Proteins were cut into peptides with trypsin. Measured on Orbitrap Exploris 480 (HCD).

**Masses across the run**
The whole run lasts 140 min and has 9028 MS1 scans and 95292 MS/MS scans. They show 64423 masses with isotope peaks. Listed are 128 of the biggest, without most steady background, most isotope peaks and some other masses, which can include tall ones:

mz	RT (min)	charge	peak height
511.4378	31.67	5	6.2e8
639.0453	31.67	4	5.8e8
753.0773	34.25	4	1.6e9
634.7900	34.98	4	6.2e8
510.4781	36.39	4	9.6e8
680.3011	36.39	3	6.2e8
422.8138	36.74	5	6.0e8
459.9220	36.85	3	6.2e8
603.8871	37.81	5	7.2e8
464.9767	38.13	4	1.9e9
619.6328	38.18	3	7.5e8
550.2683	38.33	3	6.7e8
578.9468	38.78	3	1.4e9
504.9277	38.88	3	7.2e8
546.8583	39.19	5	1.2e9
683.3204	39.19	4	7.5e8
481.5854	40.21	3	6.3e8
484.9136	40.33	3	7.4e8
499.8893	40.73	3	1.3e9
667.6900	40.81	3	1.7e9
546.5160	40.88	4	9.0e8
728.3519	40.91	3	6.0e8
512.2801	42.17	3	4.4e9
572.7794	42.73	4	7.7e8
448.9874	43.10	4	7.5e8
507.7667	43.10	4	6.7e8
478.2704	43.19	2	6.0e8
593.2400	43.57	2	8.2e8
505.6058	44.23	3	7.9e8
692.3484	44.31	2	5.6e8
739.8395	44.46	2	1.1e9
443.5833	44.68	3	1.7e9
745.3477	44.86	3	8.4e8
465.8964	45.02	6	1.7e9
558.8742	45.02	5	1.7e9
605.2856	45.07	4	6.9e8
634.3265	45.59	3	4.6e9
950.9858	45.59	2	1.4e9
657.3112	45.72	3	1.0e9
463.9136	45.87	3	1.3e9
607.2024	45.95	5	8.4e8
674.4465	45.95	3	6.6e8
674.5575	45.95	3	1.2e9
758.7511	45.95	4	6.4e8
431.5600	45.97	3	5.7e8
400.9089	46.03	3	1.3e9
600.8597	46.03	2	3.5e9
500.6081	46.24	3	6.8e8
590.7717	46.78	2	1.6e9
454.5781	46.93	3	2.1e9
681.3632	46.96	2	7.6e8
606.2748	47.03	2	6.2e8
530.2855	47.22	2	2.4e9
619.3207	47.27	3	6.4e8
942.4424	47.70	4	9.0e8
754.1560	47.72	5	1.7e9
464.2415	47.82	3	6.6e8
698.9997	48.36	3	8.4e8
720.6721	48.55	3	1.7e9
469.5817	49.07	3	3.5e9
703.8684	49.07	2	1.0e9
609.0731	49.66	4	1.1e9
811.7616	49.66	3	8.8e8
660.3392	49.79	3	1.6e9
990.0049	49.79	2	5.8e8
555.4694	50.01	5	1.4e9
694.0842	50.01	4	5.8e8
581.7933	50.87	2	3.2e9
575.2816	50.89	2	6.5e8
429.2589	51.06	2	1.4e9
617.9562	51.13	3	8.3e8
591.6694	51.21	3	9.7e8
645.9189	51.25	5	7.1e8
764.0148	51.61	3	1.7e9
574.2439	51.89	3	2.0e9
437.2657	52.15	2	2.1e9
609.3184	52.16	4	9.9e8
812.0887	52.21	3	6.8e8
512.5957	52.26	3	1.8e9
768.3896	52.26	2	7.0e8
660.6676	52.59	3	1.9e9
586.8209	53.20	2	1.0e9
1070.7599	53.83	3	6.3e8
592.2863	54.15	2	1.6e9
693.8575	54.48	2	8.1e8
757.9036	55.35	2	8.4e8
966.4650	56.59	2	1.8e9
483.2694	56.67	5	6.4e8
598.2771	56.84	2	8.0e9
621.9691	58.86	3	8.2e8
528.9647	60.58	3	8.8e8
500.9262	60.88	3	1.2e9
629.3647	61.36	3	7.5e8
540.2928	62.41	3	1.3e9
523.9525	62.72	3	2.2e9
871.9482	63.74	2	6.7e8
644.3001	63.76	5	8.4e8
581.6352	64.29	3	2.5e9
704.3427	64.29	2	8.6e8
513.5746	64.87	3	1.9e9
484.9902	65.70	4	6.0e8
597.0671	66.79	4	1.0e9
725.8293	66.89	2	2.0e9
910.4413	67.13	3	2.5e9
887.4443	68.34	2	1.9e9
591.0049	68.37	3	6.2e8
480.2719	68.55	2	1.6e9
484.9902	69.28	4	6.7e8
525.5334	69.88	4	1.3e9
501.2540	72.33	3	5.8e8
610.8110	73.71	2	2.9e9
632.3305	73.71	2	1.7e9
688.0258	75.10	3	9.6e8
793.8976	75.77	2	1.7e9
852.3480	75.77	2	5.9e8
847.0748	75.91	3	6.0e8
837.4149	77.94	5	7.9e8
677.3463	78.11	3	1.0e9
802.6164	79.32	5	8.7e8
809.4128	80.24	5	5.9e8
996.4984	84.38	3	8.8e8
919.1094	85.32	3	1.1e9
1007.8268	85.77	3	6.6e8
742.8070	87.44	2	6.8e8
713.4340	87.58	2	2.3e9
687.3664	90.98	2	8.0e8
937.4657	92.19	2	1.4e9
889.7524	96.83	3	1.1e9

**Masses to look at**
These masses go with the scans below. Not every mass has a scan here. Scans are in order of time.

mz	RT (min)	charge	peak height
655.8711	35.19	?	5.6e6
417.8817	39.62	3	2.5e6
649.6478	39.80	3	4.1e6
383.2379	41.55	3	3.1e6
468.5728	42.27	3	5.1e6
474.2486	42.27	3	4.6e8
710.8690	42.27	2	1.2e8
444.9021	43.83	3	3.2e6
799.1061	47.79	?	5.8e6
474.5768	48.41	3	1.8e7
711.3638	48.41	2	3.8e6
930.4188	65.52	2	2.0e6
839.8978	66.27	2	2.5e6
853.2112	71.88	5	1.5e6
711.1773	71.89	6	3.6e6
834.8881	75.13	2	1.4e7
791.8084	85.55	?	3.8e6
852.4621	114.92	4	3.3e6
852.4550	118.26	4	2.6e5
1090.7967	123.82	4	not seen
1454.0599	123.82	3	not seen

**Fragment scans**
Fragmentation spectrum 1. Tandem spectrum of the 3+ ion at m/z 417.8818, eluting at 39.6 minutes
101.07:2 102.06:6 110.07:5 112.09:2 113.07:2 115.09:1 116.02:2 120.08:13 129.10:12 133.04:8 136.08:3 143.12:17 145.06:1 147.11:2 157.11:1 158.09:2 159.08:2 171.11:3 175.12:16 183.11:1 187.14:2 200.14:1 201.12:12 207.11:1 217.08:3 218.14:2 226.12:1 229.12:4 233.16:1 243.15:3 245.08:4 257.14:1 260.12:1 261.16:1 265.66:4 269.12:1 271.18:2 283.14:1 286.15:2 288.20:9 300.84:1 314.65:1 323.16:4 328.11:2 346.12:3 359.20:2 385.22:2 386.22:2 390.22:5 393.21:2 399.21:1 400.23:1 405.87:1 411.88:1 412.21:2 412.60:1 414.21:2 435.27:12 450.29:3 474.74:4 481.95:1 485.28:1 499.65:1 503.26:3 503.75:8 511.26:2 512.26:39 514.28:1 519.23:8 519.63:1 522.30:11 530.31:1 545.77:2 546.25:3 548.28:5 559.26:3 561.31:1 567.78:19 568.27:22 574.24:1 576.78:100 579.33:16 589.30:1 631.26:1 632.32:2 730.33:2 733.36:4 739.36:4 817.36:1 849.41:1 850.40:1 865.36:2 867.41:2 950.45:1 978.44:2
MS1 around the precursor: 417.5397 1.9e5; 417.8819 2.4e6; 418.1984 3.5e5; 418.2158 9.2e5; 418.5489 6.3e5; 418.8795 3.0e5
Interpreted peaks: 175.12 [y1] | 288.20 [y2] | 435.27 [y3] | 218.14 [y3^2] | 522.30 [y4] | 579.33 [y5] | 739.36 [y6] | 867.41 [y7] | 512.26 [y8^2] | 576.78 [y9^2] | 229.12 [b2] | 385.22 [b3] | 257.14 [b4^2] | 730.33 [b6] | 817.36 [b7] | 157.11 [y1-H2O] | 158.09 [y1-NH3] | 271.18 [y2-NH3] | 561.31 [y5-H2O] | 849.41 [y7-H2O] | 850.40 [y7-NH3] | 503.26 [y8-H2O^2] | 503.75 [y8-NH3^2] | 567.78 [y9-H2O^2] | 568.27 [y9-NH3^2] | 201.12 [a2] | 411.88 [p-H2O^3] | 412.21 [p-NH3^3] | 145.06 [internal-GS] | 233.16 [internal-FL-CO] | 261.16 [internal-FL] | 286.15 [internal-ER] | 414.21 [internal-ERQ] | 574.24 [internal-ERQC[+57.0215]] | 101.07 [Q immonium] | 102.06 [E immonium] | 112.09 [R-NH3 immonium] | 120.08 [F immonium] | 133.04 [C(cam) immonium]
Putative peptide: VERQC[+57.0215]GSFLR
How sure: 99%

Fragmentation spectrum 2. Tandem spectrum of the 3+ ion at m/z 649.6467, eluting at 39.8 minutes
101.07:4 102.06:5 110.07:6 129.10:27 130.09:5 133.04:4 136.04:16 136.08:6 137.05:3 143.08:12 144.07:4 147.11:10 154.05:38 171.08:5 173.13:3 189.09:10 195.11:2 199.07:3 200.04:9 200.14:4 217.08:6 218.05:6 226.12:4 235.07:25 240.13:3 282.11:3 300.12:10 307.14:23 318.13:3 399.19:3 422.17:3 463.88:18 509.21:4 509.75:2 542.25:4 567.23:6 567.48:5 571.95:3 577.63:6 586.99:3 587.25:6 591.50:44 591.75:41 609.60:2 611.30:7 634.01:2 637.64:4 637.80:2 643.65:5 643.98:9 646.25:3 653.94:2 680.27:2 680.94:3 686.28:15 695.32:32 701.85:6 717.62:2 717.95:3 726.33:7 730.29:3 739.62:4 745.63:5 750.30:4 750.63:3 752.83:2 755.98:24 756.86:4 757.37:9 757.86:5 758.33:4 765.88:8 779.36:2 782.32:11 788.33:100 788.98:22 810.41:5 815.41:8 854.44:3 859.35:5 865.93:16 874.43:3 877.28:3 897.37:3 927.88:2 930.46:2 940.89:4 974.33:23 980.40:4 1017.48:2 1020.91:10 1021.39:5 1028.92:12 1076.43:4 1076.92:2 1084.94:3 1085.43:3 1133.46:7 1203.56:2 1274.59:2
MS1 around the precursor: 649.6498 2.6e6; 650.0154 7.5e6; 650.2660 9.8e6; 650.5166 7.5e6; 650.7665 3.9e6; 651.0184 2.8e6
Interpreted peaks: 147.11 [y1] | 611.30 [y5] | 726.33 [y6] | 854.44 [y7] | 1017.48 [y8] | 1203.56 [y10] | 1274.59 [y11] | 637.80 [y11^2] | 701.85 [y12^2] | 765.88 [y13^2] | 815.41 [y14^2] | 865.93 [y15^2] | 577.63 [y15^3] | 217.08 [b2] | 318.13 [b3] | 930.46 [b9] | 129.10 [y1-H2O] | 130.09 [y1-NH3] | 756.86 [y13-H2O^2] | 757.37 [y13-NH3^2] | 199.07 [b2-H2O] | 300.12 [b3-H2O] | 399.19 [b4-H2O] | 189.09 [a2] | 643.65 [p-H2O^3] | 643.98 [p-NH3^3] | 101.07 [Q immonium] | 102.06 [E immonium] | 136.08 [Y immonium]
Putative peptide: DTTVQKAGEYKDYTAEK
How sure: 90%

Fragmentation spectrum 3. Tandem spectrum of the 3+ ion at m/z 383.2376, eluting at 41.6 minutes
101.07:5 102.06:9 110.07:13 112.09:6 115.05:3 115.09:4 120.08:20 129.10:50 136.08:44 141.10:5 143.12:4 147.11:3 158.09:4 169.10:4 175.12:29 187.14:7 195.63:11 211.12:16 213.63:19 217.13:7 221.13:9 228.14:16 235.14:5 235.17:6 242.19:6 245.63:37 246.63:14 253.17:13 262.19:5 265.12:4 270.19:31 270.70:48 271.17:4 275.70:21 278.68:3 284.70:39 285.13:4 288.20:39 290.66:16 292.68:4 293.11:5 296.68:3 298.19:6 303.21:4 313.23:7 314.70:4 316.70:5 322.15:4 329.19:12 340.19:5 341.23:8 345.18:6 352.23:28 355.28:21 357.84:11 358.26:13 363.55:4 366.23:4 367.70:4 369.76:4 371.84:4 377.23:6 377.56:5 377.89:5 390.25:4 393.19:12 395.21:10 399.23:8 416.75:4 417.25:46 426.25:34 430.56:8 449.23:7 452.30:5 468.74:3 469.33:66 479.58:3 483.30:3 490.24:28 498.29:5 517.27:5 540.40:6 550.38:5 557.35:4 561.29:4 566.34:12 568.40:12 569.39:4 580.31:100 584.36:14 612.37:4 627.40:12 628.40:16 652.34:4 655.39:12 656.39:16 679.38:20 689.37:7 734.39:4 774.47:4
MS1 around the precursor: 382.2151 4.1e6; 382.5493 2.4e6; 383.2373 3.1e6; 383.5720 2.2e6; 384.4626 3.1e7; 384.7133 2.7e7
Interpreted peaks: 175.12 [y1] | 288.20 [y2] | 417.25 [y3] | 580.31 [y4] | 290.66 [y4^2] | 679.38 [y5] | 340.19 [y5^2] | 228.14 [b2] | 341.23 [b3] | 469.33 [b4] | 235.17 [b4^2] | 568.40 [b5] | 284.70 [b5^2] | 366.23 [b6^2] | 158.09 [y1-NH3] | 270.19 [y2-H2O] | 271.17 [y2-NH3] | 399.23 [y3-H2O] | 211.12 [b2-NH3] | 452.30 [b4-NH3] | 550.38 [b5-H2O] | 275.70 [b5-H2O^2] | 313.23 [a3] | 540.40 [a5] | 377.23 [p-H2O^3] | 377.56 [p-NH3^3] | 242.19 [internal-IK] | 265.12 [internal-YE-CO] | 293.11 [internal-YE] | 102.06 [E immonium] | 112.09 [R-NH3 immonium] | 136.08 [Y immonium] | 377.89 [p-NH3^3 M+1]
Putative peptide: ARIKVYELR
How sure: 99%
Likely interfering peptide: GGLRVTAPAM[+15.9949]R (3+), giving 115.05 [b2] | 322.15 [y2] | 393.19 [y3] | 483.30 [b5] | 490.24 [y4] | 655.39 [b7]

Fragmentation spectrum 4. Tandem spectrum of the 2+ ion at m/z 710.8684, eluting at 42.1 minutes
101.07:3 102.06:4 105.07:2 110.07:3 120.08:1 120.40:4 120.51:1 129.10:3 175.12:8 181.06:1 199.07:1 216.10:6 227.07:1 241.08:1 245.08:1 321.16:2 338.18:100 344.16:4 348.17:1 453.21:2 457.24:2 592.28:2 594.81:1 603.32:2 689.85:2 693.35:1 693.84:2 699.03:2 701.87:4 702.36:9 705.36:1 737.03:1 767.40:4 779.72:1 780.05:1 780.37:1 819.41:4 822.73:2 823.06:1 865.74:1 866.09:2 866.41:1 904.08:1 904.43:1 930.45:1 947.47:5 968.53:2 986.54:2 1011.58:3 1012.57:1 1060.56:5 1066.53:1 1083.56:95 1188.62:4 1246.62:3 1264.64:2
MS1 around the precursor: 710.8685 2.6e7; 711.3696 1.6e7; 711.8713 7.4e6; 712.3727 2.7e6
Interpreted peaks: 175.12 [y1] | 338.18 [y2] | 453.21 [y3] | 603.32 [y9^2] | 216.10 [b2] | 344.16 [b3] | 457.24 [b4] | 968.53 [b8] | 1083.56 [b9] | 1246.62 [b10] | 321.16 [y2-NH3] | 592.28 [y4-NH3] | 819.41 [y6-NH3] | 947.47 [y7-NH3] | 1060.56 [y8-NH3] | 1188.62 [y9-NH3] | 594.81 [y9-NH3^2] | 199.07 [b2-NH3] | 1066.53 [b9-NH3] | 701.87 [p-H2O^2] | 702.36 [p-NH3^2] | 101.07 [Q immonium]
Putative peptide: SQQLQNLRDYR
How sure: 99%

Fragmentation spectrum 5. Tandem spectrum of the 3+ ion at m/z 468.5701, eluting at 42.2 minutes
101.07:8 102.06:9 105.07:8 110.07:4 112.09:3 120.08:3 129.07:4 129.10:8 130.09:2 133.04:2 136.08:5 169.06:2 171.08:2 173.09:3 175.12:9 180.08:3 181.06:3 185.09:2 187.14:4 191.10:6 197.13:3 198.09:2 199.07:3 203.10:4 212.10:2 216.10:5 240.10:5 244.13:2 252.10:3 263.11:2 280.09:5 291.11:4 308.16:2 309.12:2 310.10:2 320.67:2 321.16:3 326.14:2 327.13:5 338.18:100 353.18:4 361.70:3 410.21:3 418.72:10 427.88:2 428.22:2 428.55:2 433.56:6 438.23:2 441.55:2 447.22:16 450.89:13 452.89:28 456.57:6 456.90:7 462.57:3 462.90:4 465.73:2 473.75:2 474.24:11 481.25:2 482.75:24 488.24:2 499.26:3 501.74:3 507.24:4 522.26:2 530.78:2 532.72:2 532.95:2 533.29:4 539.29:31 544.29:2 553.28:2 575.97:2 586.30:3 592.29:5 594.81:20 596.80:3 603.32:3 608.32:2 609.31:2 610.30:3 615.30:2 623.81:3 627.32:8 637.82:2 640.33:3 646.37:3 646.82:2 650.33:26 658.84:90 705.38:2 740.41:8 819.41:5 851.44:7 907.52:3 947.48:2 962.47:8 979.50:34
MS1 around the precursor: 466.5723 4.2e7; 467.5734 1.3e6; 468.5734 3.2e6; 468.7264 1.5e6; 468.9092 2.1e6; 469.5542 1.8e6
Interpreted peaks: none
Putative peptide: unknown

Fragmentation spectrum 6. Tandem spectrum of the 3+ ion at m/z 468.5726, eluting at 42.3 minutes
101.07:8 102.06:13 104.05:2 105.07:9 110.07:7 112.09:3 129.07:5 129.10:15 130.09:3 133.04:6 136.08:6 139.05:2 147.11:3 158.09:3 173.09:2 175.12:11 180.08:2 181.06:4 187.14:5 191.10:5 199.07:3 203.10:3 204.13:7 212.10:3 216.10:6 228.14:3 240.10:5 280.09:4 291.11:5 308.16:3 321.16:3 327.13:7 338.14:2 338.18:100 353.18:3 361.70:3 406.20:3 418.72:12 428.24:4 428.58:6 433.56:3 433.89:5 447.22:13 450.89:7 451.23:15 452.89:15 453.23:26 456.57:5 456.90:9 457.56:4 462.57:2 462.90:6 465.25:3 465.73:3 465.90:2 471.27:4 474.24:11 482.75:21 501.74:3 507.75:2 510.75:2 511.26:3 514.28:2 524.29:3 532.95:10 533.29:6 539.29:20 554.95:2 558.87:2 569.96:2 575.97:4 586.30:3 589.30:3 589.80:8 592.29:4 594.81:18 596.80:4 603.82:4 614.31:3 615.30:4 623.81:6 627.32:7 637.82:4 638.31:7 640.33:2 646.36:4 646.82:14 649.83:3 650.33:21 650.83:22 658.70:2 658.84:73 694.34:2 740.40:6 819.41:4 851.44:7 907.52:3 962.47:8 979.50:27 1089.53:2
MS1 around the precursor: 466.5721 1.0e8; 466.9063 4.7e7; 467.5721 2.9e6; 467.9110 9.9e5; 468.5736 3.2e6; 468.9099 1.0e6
Compared with scan 4, the neutral mass is about 17.03 Da lighter. Recurring here: that scan's b2, y1 and y2. Shifted by that mass, divided by the ion's charge: that scan's b3 to 327.13, y9^2 to 594.81.
Interpreted peaks: 175.12 [y1] | 338.18 [y2] | 361.70 [y5^2] | 418.72 [y6^2] | 482.75 [y7^2] | 539.29 [y8^2] | 594.81 [y9^2] | 658.84 [y10^2] | 216.10 [b2] | 327.13 [b3] | 615.30 [b10^2] | 158.09 [y1-NH3] | 321.16 [y2-NH3] | 592.29 [y4-NH3] | 353.18 [y5-NH3^2] | 819.41 [y6-NH3] | 474.24 [y7-NH3^2] | 586.30 [y9-NH3^2] | 649.83 [y10-H2O^2] | 650.33 [y10-NH3^2] | 199.07 [b2-NH3] | 462.57 [p-H2O^3] | 462.90 [p-NH3^3] | 212.10 [internal-QQ[-17.0265]-CO] | 228.14 [internal-NL] | 240.10 [internal-QQ[-17.0265]] | 101.07 [Q immonium] | 112.09 [R-NH3 immonium] | 136.08 [Y immonium] | 650.83 [y10-NH3^2 M+1]
Putative peptide: SQQ[-17.0265]LQNLRDYR
How sure: 75%

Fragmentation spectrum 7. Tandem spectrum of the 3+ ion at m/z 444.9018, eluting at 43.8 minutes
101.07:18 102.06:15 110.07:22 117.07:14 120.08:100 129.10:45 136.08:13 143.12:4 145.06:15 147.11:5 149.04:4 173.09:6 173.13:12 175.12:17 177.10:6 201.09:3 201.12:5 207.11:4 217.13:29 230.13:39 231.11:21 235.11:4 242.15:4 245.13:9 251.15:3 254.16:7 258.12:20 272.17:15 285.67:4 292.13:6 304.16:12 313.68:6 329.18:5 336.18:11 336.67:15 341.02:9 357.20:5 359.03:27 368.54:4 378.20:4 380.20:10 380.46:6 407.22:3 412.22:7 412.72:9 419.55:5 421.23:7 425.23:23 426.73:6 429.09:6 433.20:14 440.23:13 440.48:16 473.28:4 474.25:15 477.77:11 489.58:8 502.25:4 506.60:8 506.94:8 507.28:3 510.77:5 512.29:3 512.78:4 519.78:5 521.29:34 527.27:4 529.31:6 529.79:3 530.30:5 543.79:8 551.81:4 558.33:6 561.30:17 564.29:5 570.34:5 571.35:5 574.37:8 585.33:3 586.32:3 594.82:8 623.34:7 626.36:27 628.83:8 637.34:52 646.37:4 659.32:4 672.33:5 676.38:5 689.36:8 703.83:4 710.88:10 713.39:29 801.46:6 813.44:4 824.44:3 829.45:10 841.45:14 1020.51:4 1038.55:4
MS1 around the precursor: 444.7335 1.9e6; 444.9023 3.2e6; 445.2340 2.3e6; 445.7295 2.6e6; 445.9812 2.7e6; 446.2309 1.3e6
Interpreted peaks: 304.16 [y2] | 529.31 [y4] | 626.36 [y5] | 313.68 [y5^2] | 713.39 [y6] | 357.20 [y6^2] | 841.45 [y7] | 421.23 [y7^2] | 477.77 [y8^2] | 521.29 [y9^2] | 594.82 [y10^2] | 623.34 [y11^2] | 145.06 [b2] | 292.13 [b3] | 412.22 [y7-H2O^2] | 412.72 [y7-NH3^2] | 512.78 [y9-NH3^2] | 117.07 [a2] | 329.18 [internal-SLQ] | 101.07 [Q immonium] | 102.06 [E immonium] | 120.08 [F immonium]
Putative peptide: SGFSLQSPPKRE
How sure: 99%

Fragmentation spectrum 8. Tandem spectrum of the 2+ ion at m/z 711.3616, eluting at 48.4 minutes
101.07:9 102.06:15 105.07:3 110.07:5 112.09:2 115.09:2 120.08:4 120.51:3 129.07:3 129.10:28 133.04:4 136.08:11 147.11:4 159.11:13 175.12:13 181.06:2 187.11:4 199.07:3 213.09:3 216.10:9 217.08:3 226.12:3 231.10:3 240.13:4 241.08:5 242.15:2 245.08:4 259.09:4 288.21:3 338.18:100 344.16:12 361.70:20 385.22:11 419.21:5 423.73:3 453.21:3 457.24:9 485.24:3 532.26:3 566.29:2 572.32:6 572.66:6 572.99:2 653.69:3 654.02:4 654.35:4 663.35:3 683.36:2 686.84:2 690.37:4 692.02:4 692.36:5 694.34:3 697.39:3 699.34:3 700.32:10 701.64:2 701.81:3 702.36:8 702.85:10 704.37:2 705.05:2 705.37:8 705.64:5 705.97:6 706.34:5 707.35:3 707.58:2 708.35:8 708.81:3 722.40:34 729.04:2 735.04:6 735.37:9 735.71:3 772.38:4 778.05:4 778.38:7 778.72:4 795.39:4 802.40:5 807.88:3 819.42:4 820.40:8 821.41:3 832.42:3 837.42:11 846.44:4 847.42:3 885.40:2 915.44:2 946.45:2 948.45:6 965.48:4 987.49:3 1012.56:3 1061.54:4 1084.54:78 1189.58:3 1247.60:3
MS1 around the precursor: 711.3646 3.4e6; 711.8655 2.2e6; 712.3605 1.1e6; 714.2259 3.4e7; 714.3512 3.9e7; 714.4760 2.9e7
Compared with scan 4, this peptide measures about 0.99 Da heavier. Shared peaks include that scan's b2, b3, b4, y1, y2 and y3. Moved by the same mass: scan 4's b9 to 1084.54, b10 to 1247.60.
Interpreted peaks: 175.12 [y1] | 338.18 [y2] | 453.21 [y3] | 722.40 [y5] | 361.70 [y5^2] | 837.42 [y6] | 419.21 [y6^2] | 965.48 [y7] | 216.10 [b2] | 344.16 [b3] | 457.24 [b4] | 700.32 [b6] | 1084.54 [b9] | 1247.60 [b10] | 705.37 [y5-NH3] | 819.42 [y6-H2O] | 820.40 [y6-NH3] | 948.45 [y7-NH3] | 1061.54 [y8-NH3] | 199.07 [b2-NH3] | 795.39 [b7-H2O] | 702.36 [p-H2O^2] | 702.85 [p-NH3^2] | 242.15 [internal-QL] | 385.22 [internal-N[+0.9840]LR] | 485.24 [internal-QLQN[+0.9840]] | 101.07 [Q immonium] | 112.09 [R-NH3 immonium] | 136.08 [Y immonium]
Putative peptide: SQQLQN[+0.9840]LRDYR
How sure: 99%

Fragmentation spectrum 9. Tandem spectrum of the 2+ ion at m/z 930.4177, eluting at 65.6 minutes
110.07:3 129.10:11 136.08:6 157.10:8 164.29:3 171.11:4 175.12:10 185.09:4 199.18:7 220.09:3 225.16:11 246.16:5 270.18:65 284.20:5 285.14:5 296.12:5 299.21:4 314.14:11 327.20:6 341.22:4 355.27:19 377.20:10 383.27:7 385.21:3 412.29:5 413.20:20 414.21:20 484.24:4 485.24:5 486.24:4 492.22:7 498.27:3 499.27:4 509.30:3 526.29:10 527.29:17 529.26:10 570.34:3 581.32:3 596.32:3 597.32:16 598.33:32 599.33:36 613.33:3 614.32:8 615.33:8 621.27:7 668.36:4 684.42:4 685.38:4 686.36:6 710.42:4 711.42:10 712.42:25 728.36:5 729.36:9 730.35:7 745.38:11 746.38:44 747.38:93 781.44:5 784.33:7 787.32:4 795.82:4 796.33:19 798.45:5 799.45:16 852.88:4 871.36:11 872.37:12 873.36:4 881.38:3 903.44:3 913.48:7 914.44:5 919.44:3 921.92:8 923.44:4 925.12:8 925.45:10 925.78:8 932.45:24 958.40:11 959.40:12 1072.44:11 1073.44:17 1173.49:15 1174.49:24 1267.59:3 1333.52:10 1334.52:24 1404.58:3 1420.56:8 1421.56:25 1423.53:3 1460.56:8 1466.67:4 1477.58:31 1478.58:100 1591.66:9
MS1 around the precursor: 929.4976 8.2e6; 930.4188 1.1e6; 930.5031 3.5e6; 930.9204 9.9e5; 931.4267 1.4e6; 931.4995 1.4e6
Interpreted peaks: none
Putative peptide: not identified

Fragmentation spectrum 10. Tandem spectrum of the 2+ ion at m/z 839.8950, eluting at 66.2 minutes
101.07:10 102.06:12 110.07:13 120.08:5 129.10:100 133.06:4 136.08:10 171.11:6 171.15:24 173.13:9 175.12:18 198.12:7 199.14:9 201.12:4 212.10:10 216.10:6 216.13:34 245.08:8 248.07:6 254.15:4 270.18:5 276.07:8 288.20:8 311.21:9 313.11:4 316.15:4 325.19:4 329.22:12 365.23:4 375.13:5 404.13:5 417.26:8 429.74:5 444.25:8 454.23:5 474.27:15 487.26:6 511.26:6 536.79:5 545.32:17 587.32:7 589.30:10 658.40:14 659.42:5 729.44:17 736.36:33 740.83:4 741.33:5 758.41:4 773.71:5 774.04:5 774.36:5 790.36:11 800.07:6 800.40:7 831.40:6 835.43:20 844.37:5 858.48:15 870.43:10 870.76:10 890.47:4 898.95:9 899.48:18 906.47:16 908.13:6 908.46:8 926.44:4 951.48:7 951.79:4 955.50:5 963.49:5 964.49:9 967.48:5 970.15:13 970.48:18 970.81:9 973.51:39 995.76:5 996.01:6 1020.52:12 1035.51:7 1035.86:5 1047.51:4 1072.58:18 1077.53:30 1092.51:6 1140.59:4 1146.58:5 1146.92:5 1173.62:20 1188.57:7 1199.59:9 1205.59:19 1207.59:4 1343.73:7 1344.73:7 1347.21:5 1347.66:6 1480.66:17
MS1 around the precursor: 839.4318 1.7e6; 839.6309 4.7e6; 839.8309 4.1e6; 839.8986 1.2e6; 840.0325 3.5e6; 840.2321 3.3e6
Interpreted peaks: 175.12 [y1] | 288.20 [y2] | 474.27 [y4] | 589.30 [y5] | 736.36 [y6] | 835.43 [y7] | 906.47 [y8] | 1020.52 [y9] | 1077.53 [y10] | 1205.59 [y11] | 1480.66 [y13] | 740.83 [y13^2] | 790.36 [y14^2] | 199.14 [b2] | 844.37 [b8] | 1188.57 [y11-NH3] | 171.15 [a2] | 375.13 [internal-VN[+0.9840]C[+57.0215]] | 404.13 [internal-N[+0.9840]C[+57.0215]Q] | 101.07 [Q immonium] | 102.06 [E immonium] | 120.08 [F immonium] | 741.33 [y13^2 M+1]
Putative peptide: VVN[+0.9840]C[+57.0215]QGNAVFDGELR
How sure: 99%

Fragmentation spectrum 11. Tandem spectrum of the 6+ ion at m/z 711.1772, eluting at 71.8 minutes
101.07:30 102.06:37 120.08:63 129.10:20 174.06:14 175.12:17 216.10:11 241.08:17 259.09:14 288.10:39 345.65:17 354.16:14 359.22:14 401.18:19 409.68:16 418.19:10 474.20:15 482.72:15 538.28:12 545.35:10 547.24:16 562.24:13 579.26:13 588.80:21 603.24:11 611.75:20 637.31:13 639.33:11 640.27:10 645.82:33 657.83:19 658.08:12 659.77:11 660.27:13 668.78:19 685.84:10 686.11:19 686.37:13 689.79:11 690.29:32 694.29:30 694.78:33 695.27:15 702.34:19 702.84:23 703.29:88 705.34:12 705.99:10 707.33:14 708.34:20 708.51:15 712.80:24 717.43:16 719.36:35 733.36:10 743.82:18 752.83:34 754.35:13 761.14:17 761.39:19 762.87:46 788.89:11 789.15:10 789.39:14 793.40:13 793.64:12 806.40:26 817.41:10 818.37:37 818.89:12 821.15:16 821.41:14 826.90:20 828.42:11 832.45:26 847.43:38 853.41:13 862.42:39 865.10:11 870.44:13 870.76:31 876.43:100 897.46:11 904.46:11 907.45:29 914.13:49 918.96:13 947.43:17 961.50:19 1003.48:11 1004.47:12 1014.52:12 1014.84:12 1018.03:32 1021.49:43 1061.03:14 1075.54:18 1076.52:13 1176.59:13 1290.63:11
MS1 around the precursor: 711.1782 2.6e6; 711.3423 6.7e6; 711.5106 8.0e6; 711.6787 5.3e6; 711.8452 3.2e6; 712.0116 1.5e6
Interpreted peaks: 175.12 [y1] | 545.35 [y4] | 717.43 [y6] | 359.22 [y6^2] | 832.45 [y7] | 961.50 [y8] | 1075.54 [y9] | 538.28 [y9^2] | 1176.59 [y10] | 588.80 [y10^2] | 1290.63 [y11] | 645.82 [y11^2] | 719.36 [y12^2] | 762.87 [y13^2] | 826.90 [y14^2] | 862.42 [y15^2] | 918.96 [y16^2] | 1061.03 [y18^2] | 828.42 [y21^3] | 847.43 [y22^3] | 876.43 [y23^3] | 914.13 [y24^3] | 579.26 [b5] | 707.33 [b6] | 354.16 [b6^2] | 418.19 [b7^2] | 482.72 [b8^2] | 547.24 [b9^2] | 611.75 [b10^2] | 640.27 [b11^2] | 668.78 [b12^2] | 818.37 [b15^2] | 870.76 [b24^3] | 637.31 [y11-NH3^2] | 754.35 [y13-NH3^2] | 853.41 [y15-H2O^2] | 562.24 [b5-NH3] | 690.29 [b6-NH3] | 345.65 [b6-NH3^2] | 409.68 [b7-NH3^2] | 474.20 [b8-NH3^2] | 603.24 [b10-NH3^2] | 659.77 [b12-H2O^2] | 660.27 [b12-NH3^2] | 703.29 [b13-H2O^2] | 752.83 [b14-H2O^2] | 101.07 [a1] | 708.34 [p-NH3^6] | 216.10 [internal-QS] | 241.08 [internal-EE-H2O] | 259.09 [internal-EE] | 102.06 [E immonium] | 120.08 [F immonium] | 708.51 [p-NH3^6 M+1]
Putative peptide: QGQHQQQEEEGGSVLSGFSKHFLAQSFNTNEDTAEKLR
How sure: 99%

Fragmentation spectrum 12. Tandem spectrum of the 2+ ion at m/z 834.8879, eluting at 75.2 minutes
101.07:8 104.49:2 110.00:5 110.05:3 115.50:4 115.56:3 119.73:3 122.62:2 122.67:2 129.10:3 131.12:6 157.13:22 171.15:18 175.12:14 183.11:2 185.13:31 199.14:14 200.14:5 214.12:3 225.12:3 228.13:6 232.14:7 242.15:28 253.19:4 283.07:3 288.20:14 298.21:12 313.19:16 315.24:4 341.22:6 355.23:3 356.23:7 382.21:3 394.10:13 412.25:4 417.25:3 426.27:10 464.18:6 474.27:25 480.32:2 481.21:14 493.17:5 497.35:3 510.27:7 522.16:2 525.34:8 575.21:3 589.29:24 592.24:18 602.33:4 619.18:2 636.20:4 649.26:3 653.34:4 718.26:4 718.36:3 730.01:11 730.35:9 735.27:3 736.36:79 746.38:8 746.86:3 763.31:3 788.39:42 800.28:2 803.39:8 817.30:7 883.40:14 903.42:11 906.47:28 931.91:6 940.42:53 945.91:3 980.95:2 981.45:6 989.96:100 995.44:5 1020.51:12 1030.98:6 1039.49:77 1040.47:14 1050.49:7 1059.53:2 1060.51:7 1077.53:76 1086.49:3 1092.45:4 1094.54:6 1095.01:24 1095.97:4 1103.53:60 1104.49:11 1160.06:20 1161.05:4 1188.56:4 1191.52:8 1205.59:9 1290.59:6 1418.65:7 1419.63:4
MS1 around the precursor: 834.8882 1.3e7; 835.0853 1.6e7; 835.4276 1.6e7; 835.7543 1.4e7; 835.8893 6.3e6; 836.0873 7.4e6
Compared with scan 10, the neutral mass is about 10.01 Da lighter. Shared peaks include scan 10's y2, y4, y5, y6, y8, y9, y10 and y11.
Interpreted peaks: 175.12 [y1] | 288.20 [y2] | 417.25 [y3] | 474.27 [y4] | 589.29 [y5] | 736.36 [y6] | 906.47 [y8] | 1020.51 [y9] | 1077.53 [y10] | 1205.59 [y11] | 199.14 [b2] | 313.19 [b3] | 464.18 [b4] | 592.24 [b5] | 649.26 [b6] | 763.31 [b7] | 718.36 [y6-H2O] | 1059.53 [y10-H2O] | 1060.51 [y10-NH3] | 1188.56 [y11-NH3] | 575.21 [b5-NH3] | 171.15 [a2] | 394.10 [internal-NC[+47.9847]Q] | 493.17 [internal-VNC[+47.9847]Q] | 101.07 [Q immonium]
Putative peptide: VVNC[+47.9847]QGNAVFDGELR
How sure: 90%

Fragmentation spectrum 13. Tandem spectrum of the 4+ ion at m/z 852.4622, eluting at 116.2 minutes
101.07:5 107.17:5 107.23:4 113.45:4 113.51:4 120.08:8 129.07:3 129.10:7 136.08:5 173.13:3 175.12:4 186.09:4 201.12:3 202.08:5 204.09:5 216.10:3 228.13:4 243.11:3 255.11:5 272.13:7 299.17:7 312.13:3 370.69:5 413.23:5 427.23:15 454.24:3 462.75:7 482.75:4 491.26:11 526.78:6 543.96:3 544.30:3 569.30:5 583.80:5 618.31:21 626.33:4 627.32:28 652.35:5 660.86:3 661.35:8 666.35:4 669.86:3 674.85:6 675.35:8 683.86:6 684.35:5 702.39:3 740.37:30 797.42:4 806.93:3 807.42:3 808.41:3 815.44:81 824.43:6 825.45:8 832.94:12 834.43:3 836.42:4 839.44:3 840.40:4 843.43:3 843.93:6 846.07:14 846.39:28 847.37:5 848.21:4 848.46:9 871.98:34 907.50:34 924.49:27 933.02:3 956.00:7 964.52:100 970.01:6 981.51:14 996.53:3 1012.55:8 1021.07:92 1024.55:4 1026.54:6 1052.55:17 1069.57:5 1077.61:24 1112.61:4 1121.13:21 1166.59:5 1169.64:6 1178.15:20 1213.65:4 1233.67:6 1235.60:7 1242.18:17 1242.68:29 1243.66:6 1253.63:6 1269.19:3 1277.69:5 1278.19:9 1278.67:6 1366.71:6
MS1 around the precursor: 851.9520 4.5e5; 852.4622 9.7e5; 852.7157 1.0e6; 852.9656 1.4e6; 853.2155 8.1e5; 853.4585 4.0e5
Interpreted peaks: 175.12 [y1] | 702.39 [y11^2] | 815.44 [y13^2] | 543.96 [y13^3] | 871.98 [y14^2] | 907.50 [y15^2] | 964.52 [y16^2] | 1021.07 [y17^2] | 1077.61 [y18^2] | 1121.13 [y19^2] | 1178.15 [y20^2] | 1213.65 [y21^2] | 1242.18 [y22^2] | 1277.69 [y23^2] | 272.13 [b2] | 569.30 [b5] | 626.33 [b6] | 740.37 [b7] | 370.69 [b7^2] | 427.23 [b8^2] | 924.49 [b9] | 462.75 [b9^2] | 981.51 [b10] | 491.26 [b10^2] | 1052.55 [b11] | 526.78 [b11^2] | 1166.59 [b12] | 583.80 [b12^2] | 1253.63 [b13] | 627.32 [b13^2] | 1366.71 [b14] | 683.86 [b14^2] | 797.42 [b16^2] | 832.94 [b17^2] | 806.93 [y13-NH3^2] | 956.00 [y16-NH3^2] | 1012.55 [y17-NH3^2] | 1112.61 [y19-NH3^2] | 1169.64 [y20-NH3^2] | 1233.67 [y22-NH3^2] | 1269.19 [y23-NH3^2] | 255.11 [b2-NH3] | 836.42 [b8-NH3] | 454.24 [b9-NH3^2] | 482.75 [b10-NH3^2] | 1235.60 [b13-H2O] | 618.31 [b13-H2O^2] | 674.85 [b14-H2O^2] | 675.35 [b14-NH3^2] | 824.43 [b17-NH3^2] | 1024.55 [a11] | 848.21 [p-NH3^4] | 129.07 [internal-AG] | 173.13 [internal-SI-CO] | 186.09 [internal-AN] | 201.12 [internal-SI] | 202.08 [internal-NS] | 228.13 [internal-NL] | 243.11 [internal-GAN] | 299.17 [internal-NLA] | 101.07 [Q immonium] | 120.08 [F immonium] | 544.30 [y13^3 M+1] | 848.46 [p-NH3^4 M+1] | 1242.68 [y22^2 M+1] | 1278.19 [y23^2 M+1]
Putative peptide: DRPSIGNLAGANSLLNALPEEVIQQTFNLRR
How sure: 99%

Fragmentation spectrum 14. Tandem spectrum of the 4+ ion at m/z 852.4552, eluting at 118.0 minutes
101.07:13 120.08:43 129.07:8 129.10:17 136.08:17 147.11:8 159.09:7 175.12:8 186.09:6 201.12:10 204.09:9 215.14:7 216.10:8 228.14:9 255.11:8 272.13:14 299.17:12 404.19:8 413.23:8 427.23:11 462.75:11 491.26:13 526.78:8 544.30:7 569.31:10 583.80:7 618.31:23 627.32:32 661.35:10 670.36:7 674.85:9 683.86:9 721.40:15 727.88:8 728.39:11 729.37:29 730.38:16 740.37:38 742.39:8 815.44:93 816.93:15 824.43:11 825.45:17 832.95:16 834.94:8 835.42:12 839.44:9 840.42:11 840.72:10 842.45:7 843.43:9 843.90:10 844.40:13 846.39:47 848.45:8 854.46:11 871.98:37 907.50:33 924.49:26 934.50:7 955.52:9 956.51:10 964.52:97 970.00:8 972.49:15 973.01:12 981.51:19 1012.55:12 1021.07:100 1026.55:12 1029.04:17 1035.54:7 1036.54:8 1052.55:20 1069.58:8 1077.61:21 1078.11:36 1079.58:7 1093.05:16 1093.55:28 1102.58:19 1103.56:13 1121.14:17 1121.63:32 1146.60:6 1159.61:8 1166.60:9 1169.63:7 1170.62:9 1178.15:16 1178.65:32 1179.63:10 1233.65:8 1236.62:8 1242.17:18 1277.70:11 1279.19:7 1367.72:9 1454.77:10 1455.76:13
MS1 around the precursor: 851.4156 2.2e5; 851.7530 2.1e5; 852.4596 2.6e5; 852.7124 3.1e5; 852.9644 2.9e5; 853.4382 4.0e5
The same precursor as scan 13, but 2 min later. Recurring here: scan 13's y15^2, y16^2, y17^2, y18^2, y19^2, y20^2, y22^2 and y23^2.
Interpreted peaks: 175.12 [y1] | 815.44 [y13^2] | 871.98 [y14^2] | 907.50 [y15^2] | 964.52 [y16^2] | 1021.07 [y17^2] | 1077.61 [y18^2] | 1121.14 [y19^2] | 1178.15 [y20^2] | 1242.17 [y22^2] | 1277.70 [y23^2] | 569.31 [b5] | 740.37 [b7] | 427.23 [b8^2] | 924.49 [b9] | 462.75 [b9^2] | 981.51 [b10] | 491.26 [b10^2] | 1052.55 [b11] | 526.78 [b11^2] | 1166.60 [b12] | 583.80 [b12^2] | 627.32 [b13^2] | 683.86 [b14^2] | 832.95 [b17^2] | 955.52 [y16-H2O^2] | 1012.55 [y17-NH3^2] | 1169.63 [y20-NH3^2] | 1233.65 [y22-NH3^2] | 255.11 [b2-NH3] | 1035.54 [b11-NH3] | 1236.62 [b13-NH3] | 618.31 [b13-H2O^2] | 674.85 [b14-H2O^2] | 824.43 [b17-NH3^2] | 129.07 [internal-AG] | 186.09 [internal-AN] | 201.12 [internal-SI] | 228.14 [internal-NL] | 299.17 [internal-NLA] | 101.07 [Q immonium] | 120.08 [F immonium] | 1036.54 [b11-NH3 M+1] | 1078.11 [y18^2 M+1] | 1121.63 [y19^2 M+1]
Putative peptide: DRPSIGNLAGANSLLNALPEEVIQQTFNLRR
How sure: 90%

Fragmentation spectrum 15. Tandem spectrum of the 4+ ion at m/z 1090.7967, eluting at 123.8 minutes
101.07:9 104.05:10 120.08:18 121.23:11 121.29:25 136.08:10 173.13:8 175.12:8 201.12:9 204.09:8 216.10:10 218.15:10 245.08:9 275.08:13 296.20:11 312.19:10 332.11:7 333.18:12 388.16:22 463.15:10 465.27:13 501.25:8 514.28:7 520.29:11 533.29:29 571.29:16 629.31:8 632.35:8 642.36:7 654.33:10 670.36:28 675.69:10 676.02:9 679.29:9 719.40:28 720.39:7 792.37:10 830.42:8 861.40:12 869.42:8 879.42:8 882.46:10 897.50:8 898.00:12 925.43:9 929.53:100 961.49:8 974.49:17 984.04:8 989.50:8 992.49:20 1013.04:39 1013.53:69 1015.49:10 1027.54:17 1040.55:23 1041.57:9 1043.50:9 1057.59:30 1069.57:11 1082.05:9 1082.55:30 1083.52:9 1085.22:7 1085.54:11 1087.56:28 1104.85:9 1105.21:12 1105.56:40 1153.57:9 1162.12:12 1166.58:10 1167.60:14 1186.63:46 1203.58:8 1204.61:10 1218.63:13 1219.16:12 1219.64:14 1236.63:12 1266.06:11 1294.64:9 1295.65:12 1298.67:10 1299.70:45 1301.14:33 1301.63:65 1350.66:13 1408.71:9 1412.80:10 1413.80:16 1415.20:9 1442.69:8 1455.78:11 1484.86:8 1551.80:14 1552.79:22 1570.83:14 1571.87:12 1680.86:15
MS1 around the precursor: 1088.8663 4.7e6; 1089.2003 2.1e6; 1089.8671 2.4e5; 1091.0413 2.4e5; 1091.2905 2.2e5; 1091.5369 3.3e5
Interpreted peaks: 218.15 [y2] | 333.18 [y3] | 533.29 [y5] | 632.35 [y6] | 719.40 [y7] | 929.53 [y9] | 465.27 [y9^2] | 1057.59 [y10] | 1186.63 [y11] | 1299.70 [y12] | 1412.80 [y13] | 201.12 [b2] | 879.42 [b8] | 992.49 [b9] | 1105.56 [b10] | 1236.63 [b11] | 1040.55 [y10-NH3] | 520.29 [y10-H2O^2] | 1294.64 [y24-NH3^2] | 296.20 [b3-H2O] | 861.40 [b8-H2O] | 974.49 [b9-H2O] | 1087.56 [b10-H2O] | 173.13 [a2] | 332.11 [internal-SDE] | 463.15 [internal-MSDE] | 101.07 [Q immonium] | 104.05 [M immonium] | 120.08 [F immonium] | 136.08 [Y immonium] | 1413.80 [y13 M+1]
Putative peptide: VTIDGYETLIMSDESTESETEQAFLSAILEQPISVSIDAK
How sure: 90%

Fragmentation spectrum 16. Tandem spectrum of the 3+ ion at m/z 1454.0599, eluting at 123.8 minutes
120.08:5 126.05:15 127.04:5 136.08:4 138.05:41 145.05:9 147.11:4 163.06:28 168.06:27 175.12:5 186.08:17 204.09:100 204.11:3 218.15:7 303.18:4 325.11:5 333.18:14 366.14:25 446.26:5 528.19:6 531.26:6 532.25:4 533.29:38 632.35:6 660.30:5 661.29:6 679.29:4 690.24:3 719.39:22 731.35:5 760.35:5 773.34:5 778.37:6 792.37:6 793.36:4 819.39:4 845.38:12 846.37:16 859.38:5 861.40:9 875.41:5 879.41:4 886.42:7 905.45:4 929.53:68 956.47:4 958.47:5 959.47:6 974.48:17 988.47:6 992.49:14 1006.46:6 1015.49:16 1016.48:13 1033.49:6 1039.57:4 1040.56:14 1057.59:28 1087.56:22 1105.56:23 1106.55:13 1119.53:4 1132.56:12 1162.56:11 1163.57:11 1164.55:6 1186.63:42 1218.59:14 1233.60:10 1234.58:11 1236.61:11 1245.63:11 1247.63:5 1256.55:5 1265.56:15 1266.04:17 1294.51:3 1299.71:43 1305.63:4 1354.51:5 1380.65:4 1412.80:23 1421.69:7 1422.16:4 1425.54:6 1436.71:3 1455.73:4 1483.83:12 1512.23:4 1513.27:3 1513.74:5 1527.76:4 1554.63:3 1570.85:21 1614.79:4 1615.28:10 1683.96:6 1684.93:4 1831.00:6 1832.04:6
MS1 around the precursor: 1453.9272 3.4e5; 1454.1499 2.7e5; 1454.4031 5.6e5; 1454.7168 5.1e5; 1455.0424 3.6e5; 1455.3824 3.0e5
Same neutral mass as scan 15, in a different charge state and at about the same time. Shared peaks include scan 15's y5, y6, y7, y9, y10, y11, y12 and y13.
Interpreted peaks: 147.11 [y1] | 218.15 [y2] | 333.18 [y3] | 446.26 [y4] | 533.29 [y5] | 632.35 [y6] | 719.39 [y7] | 929.53 [y9] | 1057.59 [y10] | 1186.63 [y11] | 1299.71 [y12] | 1412.80 [y13] | 1483.83 [y14] | 1570.85 [y15] | 1683.96 [y16] | 1831.00 [y17] | 778.37 [b7] | 879.41 [b8] | 992.49 [b9] | 1105.56 [b10] | 1236.61 [b11] | 1039.57 [y10-H2O] | 1040.56 [y10-NH3] | 760.35 [b7-H2O] | 861.40 [b8-H2O] | 974.48 [b9-H2O] | 1087.56 [b10-H2O] | 1218.59 [b11-H2O] | 1305.63 [b12-H2O] | 120.08 [F immonium] | 136.08 [Y immonium]
Putative peptide: VTIDGYETLIMSDESTESETEQAFLSAILEQPISVSIDAK
How sure: 90%

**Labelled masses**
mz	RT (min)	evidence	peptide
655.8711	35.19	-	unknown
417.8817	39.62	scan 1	VERQC[+57.0215]GSFLR
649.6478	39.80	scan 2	DTTVQKAGEYKDYTAEK
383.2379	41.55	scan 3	ARIKVYELR
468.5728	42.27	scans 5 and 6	SQQ[-17.0265]LQNLRDYR (uncertain)
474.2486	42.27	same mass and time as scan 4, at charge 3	SQQLQNLRDYR
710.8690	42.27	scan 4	SQQLQNLRDYR
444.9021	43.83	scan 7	SGFSLQSPPKRE
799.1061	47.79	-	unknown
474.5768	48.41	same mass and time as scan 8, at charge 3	SQQLQN[+0.9840]LRDYR
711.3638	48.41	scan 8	SQQLQN[+0.9840]LRDYR
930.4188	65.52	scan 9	unknown
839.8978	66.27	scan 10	VVN[+0.9840]C[+57.0215]QGNAVFDGELR
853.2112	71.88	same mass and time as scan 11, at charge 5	QGQHQQQEEEGGSVLSGFSKHFLAQSFNTNEDTAEKLR
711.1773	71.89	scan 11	QGQHQQQEEEGGSVLSGFSKHFLAQSFNTNEDTAEKLR
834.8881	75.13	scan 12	VVNC[+47.9847]QGNAVFDGELR
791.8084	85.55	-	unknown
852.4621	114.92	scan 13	DRPSIGNLAGANSLLNALPEEVIQQTFNLRR
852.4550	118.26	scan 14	DRPSIGNLAGANSLLNALPEEVIQQTFNLRR
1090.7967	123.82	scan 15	VTIDGYETLIMSDESTESETEQAFLSAILEQPISVSIDAK
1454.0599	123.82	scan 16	VTIDGYETLIMSDESTESETEQAFLSAILEQPISVSIDAK